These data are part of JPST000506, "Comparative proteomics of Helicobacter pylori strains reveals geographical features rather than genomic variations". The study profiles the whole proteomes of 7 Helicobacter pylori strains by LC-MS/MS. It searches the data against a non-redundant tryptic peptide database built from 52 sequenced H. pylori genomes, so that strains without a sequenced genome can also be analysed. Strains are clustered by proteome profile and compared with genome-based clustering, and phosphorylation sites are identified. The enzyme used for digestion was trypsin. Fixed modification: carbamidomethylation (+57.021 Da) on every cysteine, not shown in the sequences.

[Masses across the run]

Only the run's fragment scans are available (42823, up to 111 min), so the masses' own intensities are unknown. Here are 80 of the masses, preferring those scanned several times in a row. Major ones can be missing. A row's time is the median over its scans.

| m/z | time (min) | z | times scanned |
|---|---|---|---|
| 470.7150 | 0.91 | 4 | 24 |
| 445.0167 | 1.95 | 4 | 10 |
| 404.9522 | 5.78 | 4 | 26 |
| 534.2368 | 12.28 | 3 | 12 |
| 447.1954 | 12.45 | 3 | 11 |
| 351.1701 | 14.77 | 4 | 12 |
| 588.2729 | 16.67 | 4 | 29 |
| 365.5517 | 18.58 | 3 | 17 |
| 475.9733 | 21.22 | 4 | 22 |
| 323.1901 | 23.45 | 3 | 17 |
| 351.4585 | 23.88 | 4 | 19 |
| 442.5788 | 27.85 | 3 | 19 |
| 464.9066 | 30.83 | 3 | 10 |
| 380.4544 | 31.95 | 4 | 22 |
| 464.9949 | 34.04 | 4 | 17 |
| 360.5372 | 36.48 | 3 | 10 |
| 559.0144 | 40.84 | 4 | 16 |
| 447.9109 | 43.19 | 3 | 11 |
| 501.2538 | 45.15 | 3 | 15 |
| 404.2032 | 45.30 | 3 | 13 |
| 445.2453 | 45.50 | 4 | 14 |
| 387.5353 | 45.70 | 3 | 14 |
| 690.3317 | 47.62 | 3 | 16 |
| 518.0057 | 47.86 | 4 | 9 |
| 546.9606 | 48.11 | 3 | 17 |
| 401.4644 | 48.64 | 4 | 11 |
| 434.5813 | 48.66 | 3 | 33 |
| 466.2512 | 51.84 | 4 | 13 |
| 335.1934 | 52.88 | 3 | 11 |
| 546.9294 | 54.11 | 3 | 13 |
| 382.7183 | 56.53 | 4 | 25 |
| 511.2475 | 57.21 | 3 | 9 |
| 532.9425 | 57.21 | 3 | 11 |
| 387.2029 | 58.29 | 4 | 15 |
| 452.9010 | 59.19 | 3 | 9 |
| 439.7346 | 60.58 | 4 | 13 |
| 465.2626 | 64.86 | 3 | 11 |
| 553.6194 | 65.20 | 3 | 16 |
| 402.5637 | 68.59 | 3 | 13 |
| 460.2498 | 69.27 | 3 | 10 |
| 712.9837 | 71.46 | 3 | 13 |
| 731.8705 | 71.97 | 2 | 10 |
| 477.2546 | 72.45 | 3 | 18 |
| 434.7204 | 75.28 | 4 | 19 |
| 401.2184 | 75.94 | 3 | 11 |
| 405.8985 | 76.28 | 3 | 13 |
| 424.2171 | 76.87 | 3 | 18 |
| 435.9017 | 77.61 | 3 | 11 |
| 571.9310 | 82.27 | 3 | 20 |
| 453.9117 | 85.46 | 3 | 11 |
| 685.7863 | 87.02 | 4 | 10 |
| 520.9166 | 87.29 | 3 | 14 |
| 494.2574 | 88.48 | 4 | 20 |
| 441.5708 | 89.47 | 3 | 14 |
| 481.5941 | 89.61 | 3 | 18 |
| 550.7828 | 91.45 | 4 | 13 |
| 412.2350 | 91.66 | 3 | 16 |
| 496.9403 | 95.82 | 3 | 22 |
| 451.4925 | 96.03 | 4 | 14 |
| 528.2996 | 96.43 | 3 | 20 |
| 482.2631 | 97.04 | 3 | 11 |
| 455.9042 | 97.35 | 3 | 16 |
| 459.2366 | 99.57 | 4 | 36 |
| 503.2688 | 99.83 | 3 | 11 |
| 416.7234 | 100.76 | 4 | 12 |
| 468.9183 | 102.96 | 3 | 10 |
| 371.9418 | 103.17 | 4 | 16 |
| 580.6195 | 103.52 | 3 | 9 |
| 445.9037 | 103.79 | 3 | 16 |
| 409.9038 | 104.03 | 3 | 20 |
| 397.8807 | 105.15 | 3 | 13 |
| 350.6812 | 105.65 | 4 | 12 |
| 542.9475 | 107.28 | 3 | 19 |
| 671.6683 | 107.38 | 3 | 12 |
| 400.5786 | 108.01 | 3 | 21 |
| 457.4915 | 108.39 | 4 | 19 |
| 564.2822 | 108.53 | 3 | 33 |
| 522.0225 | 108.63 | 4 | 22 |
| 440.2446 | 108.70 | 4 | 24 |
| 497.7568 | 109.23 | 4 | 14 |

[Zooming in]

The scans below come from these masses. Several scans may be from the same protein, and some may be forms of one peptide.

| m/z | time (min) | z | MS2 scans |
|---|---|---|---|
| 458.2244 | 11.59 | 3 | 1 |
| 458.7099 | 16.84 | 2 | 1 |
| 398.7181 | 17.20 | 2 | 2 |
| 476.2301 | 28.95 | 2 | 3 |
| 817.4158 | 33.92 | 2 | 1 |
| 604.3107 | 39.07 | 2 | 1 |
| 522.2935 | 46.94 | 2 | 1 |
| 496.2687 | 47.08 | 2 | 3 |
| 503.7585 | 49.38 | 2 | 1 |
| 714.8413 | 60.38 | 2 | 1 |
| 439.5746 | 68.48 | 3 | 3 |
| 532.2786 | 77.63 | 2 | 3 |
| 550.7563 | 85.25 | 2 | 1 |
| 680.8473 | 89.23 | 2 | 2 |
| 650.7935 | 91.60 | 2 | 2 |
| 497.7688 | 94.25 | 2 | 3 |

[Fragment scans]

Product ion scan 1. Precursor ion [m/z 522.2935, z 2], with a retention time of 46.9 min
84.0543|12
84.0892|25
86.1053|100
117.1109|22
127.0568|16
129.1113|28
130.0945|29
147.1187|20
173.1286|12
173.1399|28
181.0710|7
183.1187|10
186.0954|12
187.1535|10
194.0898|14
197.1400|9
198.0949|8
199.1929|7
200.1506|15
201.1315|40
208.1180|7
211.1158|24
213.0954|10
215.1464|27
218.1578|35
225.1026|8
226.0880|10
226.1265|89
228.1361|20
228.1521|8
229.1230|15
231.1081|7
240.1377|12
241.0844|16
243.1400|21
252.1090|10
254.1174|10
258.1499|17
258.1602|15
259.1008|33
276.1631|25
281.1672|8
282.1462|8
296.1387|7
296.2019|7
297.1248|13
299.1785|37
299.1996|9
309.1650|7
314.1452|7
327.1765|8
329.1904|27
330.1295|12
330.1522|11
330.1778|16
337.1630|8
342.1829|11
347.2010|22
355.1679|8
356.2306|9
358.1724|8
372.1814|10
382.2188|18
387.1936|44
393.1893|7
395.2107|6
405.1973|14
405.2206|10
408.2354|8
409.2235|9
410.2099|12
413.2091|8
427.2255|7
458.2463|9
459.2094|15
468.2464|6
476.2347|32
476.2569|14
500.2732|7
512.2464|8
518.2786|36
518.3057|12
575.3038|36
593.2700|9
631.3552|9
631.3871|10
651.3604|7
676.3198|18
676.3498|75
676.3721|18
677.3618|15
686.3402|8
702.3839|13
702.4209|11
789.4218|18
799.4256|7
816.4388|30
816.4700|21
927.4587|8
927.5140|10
Fragment matches: 405.1973 is y3+, 518.2786 is y4+, 631.3552 is y5+, 816.4388 is y7+, 228.1361 is b2+, 342.1829 is b3+, 413.2091 is b4+, 258.1499 is y2-H2O+, 387.1936 is y3-H2O+, 500.2732 is y4-H2O+, 799.4256 is y7-NH3+, 927.4587 is y8-NH3+, 395.2107 is b4-H2O+
Potential peptides:
1. VQNALLEEK (probable, 90%)
Source protein: Probable chromosome-partitioning protein ParB (parB, O25758)

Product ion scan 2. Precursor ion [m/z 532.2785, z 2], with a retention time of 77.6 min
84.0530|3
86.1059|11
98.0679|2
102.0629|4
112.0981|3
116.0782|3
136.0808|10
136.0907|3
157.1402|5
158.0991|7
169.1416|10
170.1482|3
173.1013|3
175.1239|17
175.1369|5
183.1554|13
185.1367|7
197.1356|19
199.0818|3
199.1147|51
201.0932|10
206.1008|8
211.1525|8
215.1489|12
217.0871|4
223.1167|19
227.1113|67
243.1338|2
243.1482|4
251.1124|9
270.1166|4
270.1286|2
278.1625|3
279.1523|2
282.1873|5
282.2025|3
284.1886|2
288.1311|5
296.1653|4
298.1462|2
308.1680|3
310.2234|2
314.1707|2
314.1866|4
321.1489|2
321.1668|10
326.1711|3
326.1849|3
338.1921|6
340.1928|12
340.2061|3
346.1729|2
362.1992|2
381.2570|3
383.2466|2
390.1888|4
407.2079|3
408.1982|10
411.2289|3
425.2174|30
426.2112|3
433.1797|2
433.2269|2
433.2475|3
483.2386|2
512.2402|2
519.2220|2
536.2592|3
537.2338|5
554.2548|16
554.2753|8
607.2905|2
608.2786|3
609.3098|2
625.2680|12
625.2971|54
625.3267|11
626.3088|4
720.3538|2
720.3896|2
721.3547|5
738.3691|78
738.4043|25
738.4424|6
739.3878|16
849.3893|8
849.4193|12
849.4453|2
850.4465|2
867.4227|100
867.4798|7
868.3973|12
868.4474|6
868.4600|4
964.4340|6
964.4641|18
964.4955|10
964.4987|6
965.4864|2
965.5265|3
Fragment matches: 425.2174 is y3+, 554.2548 is y4+, 625.2971 is y5+, 738.3691 is y6+, 867.4227 is y7+, 964.4641 is y8+, 326.1711 is b3+, 407.2079 is y3-H2O+, 537.2338 is y4-NH3+, 607.2905 is y5-H2O+, 608.2786 is y5-NH3+, 720.3538 is y6-H2O+, 721.3547 is y6-NH3+, 849.4193 is y7-H2O+, 314.1707 is internal ELA
Potential peptides:
1. VPELAESYR (secure, 99%)
Source protein: a variant or close relative of Uncharacterized protein (F7218_05970, A0A7K1P129)

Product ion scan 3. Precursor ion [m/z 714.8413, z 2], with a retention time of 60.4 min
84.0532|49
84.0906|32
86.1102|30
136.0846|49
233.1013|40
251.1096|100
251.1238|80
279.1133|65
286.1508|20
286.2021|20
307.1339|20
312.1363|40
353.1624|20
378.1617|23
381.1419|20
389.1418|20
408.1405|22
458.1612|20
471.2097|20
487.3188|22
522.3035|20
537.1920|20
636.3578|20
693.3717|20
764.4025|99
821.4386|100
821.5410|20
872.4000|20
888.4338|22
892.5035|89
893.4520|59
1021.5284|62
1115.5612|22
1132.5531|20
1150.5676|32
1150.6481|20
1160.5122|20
Fragment matches: 892.5035 is y8+, 1021.5284 is y9+, 1150.5676 is y10+, 408.1405 is b3+, 537.1920 is b4+, 1132.5531 is y10-H2O+
Potential peptides:
1. DYEEAGNYAIRK (probable, 90%)
Source protein: M48 family peptidase (ECC12_06080, A0A438RYT1)

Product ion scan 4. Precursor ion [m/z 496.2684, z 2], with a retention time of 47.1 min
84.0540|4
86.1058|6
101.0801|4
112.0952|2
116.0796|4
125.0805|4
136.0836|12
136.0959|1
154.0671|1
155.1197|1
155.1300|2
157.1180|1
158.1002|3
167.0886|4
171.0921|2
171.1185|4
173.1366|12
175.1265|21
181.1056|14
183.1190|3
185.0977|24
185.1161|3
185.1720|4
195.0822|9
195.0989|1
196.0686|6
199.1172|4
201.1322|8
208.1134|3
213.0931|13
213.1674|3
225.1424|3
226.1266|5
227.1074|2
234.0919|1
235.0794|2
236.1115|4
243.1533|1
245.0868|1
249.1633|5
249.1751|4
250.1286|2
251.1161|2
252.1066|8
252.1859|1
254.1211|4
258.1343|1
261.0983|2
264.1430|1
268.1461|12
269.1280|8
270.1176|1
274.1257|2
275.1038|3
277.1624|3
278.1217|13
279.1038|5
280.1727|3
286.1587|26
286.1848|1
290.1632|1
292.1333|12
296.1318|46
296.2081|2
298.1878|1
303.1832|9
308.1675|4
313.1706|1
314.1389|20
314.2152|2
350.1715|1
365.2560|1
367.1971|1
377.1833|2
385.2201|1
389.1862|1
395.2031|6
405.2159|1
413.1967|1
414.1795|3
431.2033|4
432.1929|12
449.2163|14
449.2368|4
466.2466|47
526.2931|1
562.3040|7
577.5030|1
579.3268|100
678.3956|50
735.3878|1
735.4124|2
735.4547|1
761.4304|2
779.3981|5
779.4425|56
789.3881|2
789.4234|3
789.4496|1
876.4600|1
Fragment matches: 303.1832 is y2+, 466.2466 is y3+, 579.3268 is y4+, 290.1632 is y4++, 678.3956 is y5+, 779.4425 is y6+, 314.1389 is b3+, 413.1967 is b4+, 526.2931 is b5+, 449.2163 is y3-NH3+, 562.3040 is y4-NH3+, 761.4304 is y6-H2O+, 405.2159 is internal IYQ
Potential peptides:
1. DPTVIYQR (secure, 99%)
Source protein: TonB-dependent receptor (F7218_02900, A0A7K1P045)

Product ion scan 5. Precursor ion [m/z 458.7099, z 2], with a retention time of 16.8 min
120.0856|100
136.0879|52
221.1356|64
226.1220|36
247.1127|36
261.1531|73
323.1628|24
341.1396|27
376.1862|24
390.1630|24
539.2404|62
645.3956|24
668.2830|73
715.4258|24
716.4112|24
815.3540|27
Fragment matches: 261.1531 is y2+, 539.2404 is y4+, 668.2830 is y5+, 815.3540 is y6+
Potential peptides:
1. TFEYN[Deamidated]NK (probable, 95%)
Source protein: TonB-dependent receptor (F7218_02900, A0A7K1P045)

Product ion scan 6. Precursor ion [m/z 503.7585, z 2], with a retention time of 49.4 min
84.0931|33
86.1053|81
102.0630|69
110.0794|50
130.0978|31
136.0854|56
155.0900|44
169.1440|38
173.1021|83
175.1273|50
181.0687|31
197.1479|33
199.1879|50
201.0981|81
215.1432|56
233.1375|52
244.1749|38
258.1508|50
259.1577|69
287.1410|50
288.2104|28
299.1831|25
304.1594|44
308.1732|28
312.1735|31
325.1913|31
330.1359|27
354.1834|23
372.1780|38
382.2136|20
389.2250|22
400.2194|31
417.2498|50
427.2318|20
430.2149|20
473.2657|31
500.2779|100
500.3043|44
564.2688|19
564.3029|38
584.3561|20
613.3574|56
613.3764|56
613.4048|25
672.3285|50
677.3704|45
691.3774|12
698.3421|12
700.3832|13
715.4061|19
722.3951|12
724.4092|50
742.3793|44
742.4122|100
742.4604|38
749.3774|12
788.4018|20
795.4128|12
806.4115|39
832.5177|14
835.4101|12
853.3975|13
Fragment matches: 304.1594 is y2+, 417.2498 is y3+, 677.3704 is y5+, 806.4115 is y6+, 330.1359 is b3+, 287.1410 is y2-NH3+, 400.2194 is y3-NH3+, 742.4122 is y6-CH4SO+, 788.4018 is y6-H2O+
Potential peptides:
1. AEEIM[Oxidation]LER (probable, 90%)
Source protein: Bifunctional protein GlmU (glmU, A0AAE7PNB7)

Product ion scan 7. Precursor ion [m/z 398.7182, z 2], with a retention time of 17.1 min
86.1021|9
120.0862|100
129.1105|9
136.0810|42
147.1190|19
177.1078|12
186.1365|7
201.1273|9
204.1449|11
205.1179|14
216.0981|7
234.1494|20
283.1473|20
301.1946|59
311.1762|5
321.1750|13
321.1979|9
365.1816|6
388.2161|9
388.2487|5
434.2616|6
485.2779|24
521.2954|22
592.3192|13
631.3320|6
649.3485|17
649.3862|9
Fragment matches: 234.1494 is y2+, 321.1750 is y3+, 434.2616 is y4+, 521.2954 is y5+, 592.3192 is y6+, 649.3485 is y7+, 631.3320 is y7-H2O+
Potential peptides:
1. FGASLSSK (secure, 99%)
Source protein: M48 family peptidase (ECC12_06080, A0A438RYT1)

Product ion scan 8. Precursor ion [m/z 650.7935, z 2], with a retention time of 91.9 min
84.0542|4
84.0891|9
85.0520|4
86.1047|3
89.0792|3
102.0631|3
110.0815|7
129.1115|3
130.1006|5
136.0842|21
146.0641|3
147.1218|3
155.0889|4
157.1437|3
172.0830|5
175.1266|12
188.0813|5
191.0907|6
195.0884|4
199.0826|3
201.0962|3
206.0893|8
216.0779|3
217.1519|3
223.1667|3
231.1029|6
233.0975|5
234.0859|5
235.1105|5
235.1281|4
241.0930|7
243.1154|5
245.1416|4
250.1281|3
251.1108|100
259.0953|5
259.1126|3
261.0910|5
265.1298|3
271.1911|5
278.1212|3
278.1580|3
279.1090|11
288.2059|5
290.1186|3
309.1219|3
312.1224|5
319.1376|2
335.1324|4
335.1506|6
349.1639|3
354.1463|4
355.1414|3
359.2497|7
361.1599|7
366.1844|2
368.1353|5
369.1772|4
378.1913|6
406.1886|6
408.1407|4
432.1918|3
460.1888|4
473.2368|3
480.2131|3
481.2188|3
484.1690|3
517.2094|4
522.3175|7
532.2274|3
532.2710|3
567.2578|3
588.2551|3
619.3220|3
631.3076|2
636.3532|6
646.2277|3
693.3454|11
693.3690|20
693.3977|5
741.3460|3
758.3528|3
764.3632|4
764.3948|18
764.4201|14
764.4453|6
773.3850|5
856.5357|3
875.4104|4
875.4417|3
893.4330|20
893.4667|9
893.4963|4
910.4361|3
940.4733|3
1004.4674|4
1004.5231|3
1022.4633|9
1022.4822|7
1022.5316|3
Against scan 3, this peptide measures about 128.10 Da lighter. Shared peaks include that scan's b3+. Moved by the same mass: scan 3's y8+ to 764.3948 (y7+ here), y9+ to 893.4330 (y8+ here), y10+ to 1022.4822 (y9+ here).
Fragment matches: 288.2059 is y2+, 636.3532 is y5+, 693.3690 is y6+, 764.3948 is y7+, 893.4330 is y8+, 1022.4822 is y9+, 408.1407 is b3+, 619.3220 is y5-NH3+, 875.4417 is y8-H2O+, 1004.4674 is y9-H2O+, 261.0910 is b2-H2O+
Potential peptides:
1. DYEEAGNYAIR (secure, 99%)
Source protein: M48 family peptidase (ECC12_06080, A0A438RYT1)

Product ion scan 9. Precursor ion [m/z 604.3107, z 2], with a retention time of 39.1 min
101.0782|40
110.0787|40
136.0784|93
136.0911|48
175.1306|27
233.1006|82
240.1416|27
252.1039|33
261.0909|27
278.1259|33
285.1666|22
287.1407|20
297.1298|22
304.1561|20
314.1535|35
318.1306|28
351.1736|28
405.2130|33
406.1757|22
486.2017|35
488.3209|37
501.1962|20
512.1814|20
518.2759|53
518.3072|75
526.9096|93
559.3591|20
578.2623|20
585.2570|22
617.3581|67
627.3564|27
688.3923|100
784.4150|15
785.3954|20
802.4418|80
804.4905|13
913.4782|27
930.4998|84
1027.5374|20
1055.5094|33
Fragment matches: 304.1561 is y2+, 405.2130 is y3+, 617.3581 is y5+, 688.3923 is y6+, 802.4418 is y7+, 930.4998 is y8+, 406.1757 is b3+, 287.1407 is y2-NH3+, 913.4782 is y8-NH3+, 261.0909 is b2-NH3+, 785.3954 is b7-H2O+, 136.0784 is imm(Y)
Potential peptides:
1. YNQNAVLTRE (secure, 99%)
Source protein: Endolytic peptidoglycan transglycosylase RlpA (rlpA, O26091)

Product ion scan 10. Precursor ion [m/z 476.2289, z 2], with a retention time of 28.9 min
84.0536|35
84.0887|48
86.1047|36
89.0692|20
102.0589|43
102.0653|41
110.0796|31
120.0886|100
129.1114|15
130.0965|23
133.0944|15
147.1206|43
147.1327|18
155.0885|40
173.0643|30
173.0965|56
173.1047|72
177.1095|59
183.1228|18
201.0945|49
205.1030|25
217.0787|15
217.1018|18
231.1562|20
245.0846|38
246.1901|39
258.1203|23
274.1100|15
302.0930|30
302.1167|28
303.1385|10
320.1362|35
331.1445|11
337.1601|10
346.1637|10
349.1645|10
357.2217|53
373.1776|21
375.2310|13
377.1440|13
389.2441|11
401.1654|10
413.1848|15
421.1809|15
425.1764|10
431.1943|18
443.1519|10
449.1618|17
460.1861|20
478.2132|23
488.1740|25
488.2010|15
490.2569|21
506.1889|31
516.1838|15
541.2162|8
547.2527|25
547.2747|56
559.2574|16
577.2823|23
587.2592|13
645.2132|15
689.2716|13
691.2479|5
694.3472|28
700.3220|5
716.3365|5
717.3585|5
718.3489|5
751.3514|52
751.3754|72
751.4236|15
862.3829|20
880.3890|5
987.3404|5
Fragment matches: 375.2310 is y3+, 490.2569 is y4+, 547.2747 is y5+, 694.3472 is y6+, 751.3514 is y7+, 880.3890 is y8+, 357.2217 is y3-H2O+, 862.3829 is y8-H2O+, 173.0965 is a2+
Potential peptides:
1. AEGFGDEVK (probable, 90%)
Source protein: Glutamyl-tRNA(Gln) amidotransferase subunit A (gatA, A0A7K1P0N0)

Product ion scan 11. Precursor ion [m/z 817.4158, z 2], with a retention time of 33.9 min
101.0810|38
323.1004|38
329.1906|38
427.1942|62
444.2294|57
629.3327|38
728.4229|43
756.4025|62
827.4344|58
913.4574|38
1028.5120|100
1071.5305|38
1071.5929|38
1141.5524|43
Fragment matches: 329.1906 is b3+, 756.4025 is b7+, 827.4344 is b8+, 1028.5120 is b11+, 427.1942 is b4-NH3+
Potential peptides:
1. TRADVNVASGGLM[Oxidation]AQK (probable, 90%)
Source protein: TonB-dependent receptor (F7218_02900, A0A7K1P045)

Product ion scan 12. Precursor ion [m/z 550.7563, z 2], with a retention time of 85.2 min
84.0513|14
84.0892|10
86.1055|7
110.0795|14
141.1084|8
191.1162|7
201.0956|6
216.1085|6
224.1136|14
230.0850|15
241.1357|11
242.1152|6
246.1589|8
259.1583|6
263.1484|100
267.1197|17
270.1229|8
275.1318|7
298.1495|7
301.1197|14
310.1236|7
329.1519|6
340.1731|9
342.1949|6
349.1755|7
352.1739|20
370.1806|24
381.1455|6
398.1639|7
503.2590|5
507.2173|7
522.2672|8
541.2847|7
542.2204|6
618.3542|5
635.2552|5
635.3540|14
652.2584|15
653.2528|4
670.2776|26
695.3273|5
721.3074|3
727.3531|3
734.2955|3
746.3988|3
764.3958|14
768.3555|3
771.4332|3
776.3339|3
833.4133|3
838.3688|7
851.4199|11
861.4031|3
Fragment matches: 398.1639 is b4+, 542.2204 is b6+, 670.2776 is b7+, 838.3688 is b9+, 381.1455 is b4-NH3+, 653.2528 is b7-NH3+
Potential peptides:
1. ANDPGSQPAPF (favoured, 80%)
Source protein: TonB-dependent receptor (F7218_02900, A0A7K1P045), if the peptide is right

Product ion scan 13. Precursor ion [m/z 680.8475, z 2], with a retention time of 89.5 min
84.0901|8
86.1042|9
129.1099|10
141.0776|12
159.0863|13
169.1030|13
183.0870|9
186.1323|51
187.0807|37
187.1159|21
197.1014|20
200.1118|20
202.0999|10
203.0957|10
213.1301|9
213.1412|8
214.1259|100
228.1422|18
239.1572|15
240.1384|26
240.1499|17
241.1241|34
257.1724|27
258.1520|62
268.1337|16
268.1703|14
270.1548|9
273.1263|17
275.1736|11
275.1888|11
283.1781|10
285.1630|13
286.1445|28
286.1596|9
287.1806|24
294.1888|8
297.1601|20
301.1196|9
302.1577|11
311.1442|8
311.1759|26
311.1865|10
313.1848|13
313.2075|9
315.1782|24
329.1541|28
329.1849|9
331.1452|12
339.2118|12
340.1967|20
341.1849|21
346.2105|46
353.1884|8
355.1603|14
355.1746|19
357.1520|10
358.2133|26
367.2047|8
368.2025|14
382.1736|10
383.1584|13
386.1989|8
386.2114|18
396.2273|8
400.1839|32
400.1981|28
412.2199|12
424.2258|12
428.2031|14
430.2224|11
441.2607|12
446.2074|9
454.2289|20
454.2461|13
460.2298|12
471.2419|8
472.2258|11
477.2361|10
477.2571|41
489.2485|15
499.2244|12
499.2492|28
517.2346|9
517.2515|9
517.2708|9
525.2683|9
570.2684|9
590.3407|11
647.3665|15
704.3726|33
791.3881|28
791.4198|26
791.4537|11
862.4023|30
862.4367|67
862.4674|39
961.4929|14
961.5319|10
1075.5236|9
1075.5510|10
Fragment matches: 275.1736 is y2+, 346.2105 is y3+, 477.2571 is y4+, 590.3407 is y5+, 647.3665 is y6+, 704.3726 is y7+, 791.4198 is y8+, 862.4367 is y9+, 961.5319 is y10+, 1075.5510 is y11+, 286.1445 is b3+, 400.1839 is b4+, 499.2492 is b5+, 329.1849 is y3-NH3+, 460.2298 is y4-NH3+, 268.1337 is b3-H2O+, 382.1736 is b4-H2O+, 383.1584 is b4-NH3+, 258.1520 is a3+, 302.1577 is internal GLM, 331.1452 is internal MAQ
Potential peptides:
1. ADVNVASGGLMAQK (secure, 99%)
Source protein: TonB-dependent receptor (F7218_02900, A0A7K1P045)

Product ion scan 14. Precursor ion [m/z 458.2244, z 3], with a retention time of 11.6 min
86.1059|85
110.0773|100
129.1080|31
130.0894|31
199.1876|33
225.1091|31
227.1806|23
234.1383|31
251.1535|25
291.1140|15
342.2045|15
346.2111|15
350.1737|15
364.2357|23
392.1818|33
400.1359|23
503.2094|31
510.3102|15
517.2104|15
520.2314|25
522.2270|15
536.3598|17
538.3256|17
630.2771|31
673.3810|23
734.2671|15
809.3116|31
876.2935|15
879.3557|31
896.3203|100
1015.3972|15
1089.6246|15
Fragment matches: 520.2314 is y4+, 809.3116 is y6+, 896.3203 is y7+, 517.2104 is y8++, 630.2771 is y10++, 503.2094 is y4-NH3+, 1015.3972 is y8-H2O+, 364.2357 is internal LIH
Potential peptides:
1. ILIHSCEQCGR (secure, 99%)
Source protein: Ribosomal RNA small subunit methyltransferase E (AA973_04795, A0A1A9H9J4)

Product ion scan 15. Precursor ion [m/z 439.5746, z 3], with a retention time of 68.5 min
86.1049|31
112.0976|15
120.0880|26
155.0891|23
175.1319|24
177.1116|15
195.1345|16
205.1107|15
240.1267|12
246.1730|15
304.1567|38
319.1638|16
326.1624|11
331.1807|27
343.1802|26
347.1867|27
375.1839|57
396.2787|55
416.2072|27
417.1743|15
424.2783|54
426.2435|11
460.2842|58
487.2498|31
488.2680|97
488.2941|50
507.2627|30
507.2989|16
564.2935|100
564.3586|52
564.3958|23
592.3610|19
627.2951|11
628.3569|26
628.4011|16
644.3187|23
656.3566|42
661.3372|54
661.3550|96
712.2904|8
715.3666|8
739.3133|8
Fragment matches: 507.2627 is y4+, 564.2935 is y5+, 661.3372 is y6+, 331.1807 is y6++, 375.1839 is b3+, 488.2680 is b4+, 656.3566 is b6+, 343.1802 is y3-NH3+, 644.3187 is y6-NH3+, 715.3666 is y7-NH3+, 592.3610 is b6-CH4SO+, 347.1867 is a3+
Potential peptides:
1. RM[Oxidation]ALPAPGFNAR (probable, 90%)
Source protein: TonB-dependent receptor (F7218_02900, A0A7K1P045)

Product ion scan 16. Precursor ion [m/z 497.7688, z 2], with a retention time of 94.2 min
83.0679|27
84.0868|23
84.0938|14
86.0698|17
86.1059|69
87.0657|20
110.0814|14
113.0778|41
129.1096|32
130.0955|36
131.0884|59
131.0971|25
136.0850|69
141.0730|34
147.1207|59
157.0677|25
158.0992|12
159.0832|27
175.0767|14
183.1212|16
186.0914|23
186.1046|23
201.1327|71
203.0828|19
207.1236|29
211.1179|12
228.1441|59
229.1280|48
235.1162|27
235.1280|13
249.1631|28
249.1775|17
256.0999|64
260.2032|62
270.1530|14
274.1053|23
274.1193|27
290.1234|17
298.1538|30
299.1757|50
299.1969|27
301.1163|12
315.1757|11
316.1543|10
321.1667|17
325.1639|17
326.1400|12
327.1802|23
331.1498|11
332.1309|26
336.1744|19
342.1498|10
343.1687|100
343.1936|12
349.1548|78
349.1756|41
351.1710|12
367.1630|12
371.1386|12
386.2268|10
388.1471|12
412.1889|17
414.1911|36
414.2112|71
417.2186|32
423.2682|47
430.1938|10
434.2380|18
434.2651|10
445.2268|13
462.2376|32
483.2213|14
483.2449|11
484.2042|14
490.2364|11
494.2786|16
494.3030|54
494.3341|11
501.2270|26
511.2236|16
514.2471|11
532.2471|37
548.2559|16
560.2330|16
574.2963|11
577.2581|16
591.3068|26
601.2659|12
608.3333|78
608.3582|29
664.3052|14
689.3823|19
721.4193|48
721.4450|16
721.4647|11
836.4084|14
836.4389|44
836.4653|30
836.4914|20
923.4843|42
Fragment matches: 423.2682 is y3+, 494.3030 is y4+, 608.3333 is y5+, 721.4193 is y6+, 836.4389 is y7+, 923.4843 is y8+, 462.2376 is y8++, 274.1053 is b3+, 501.2270 is b5+, 591.3068 is y5-NH3+, 483.2213 is b5-H2O+, 484.2042 is b5-NH3+
Potential peptides:
1. ASDLNAYIK (secure, 99%)
Source protein: Glutamyl-tRNA(Gln) amidotransferase subunit A (gatA, A0A7K1P0N0)

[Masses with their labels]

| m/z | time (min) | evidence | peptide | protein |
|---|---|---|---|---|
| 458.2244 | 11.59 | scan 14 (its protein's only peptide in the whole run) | ILIHSCEQCGR | Ribosomal RNA small subunit methyltransferase E (A0A1A9H9J4) (rests on one peptide) |
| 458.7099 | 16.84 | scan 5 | TFEYN[Deamidated]NK | TonB-dependent receptor (A0A7K1P045) |
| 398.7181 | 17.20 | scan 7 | FGASLSSK | M48 family peptidase (A0A438RYT1) |
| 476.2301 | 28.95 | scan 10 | AEGFGDEVK | gatA |
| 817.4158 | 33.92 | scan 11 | TRADVNVASGGLM[Oxidation]AQK | TonB-dependent receptor (A0A7K1P045) |
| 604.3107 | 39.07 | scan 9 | YNQNAVLTRE | rlpA |
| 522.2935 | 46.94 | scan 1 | VQNALLEEK | parB |
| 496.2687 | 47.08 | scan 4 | DPTVIYQR | TonB-dependent receptor (A0A7K1P045) |
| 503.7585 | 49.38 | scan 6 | AEEIM[Oxidation]LER | glmU |
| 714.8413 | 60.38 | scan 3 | DYEEAGNYAIRK | M48 family peptidase (A0A438RYT1) |
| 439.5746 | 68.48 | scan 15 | RM[Oxidation]ALPAPGFNAR | TonB-dependent receptor (A0A7K1P045) |
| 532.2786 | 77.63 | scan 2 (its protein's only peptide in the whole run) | VPELAESYR | a variant or close relative of Uncharacterized protein (A0A7K1P129) (rests on one peptide) |
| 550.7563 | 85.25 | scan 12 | ANDPGSQPAPF (uncertain) | TonB-dependent receptor (A0A7K1P045), if the peptide is right |
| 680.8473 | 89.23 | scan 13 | ADVNVASGGLMAQK | TonB-dependent receptor (A0A7K1P045) |
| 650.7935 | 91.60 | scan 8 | DYEEAGNYAIR | M48 family peptidase (A0A438RYT1) |
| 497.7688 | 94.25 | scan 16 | ASDLNAYIK | gatA |

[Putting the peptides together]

- Scans 3, 7 and 8: 3 peptides of M48 family peptidase (ECC12_06080, A0A438RYT1). These scans cover residues 48-59 and 354-361 of its 407 residues.
- Scans 4, 5, 11, 13 and 15: 5 peptides of TonB-dependent receptor (F7218_02900, A0A7K1P045). These scans cover residues 38-44, 66-81, 622-629 and 845-856 of its 863 residues. Scan 12 may belong here too.
- Scans 10 and 16: 2 peptides of Glutamyl-tRNA(Gln) amidotransferase subunit A (gatA, A0A7K1P0N0). These scans cover residues 28-36 and 320-328 of its 453 residues.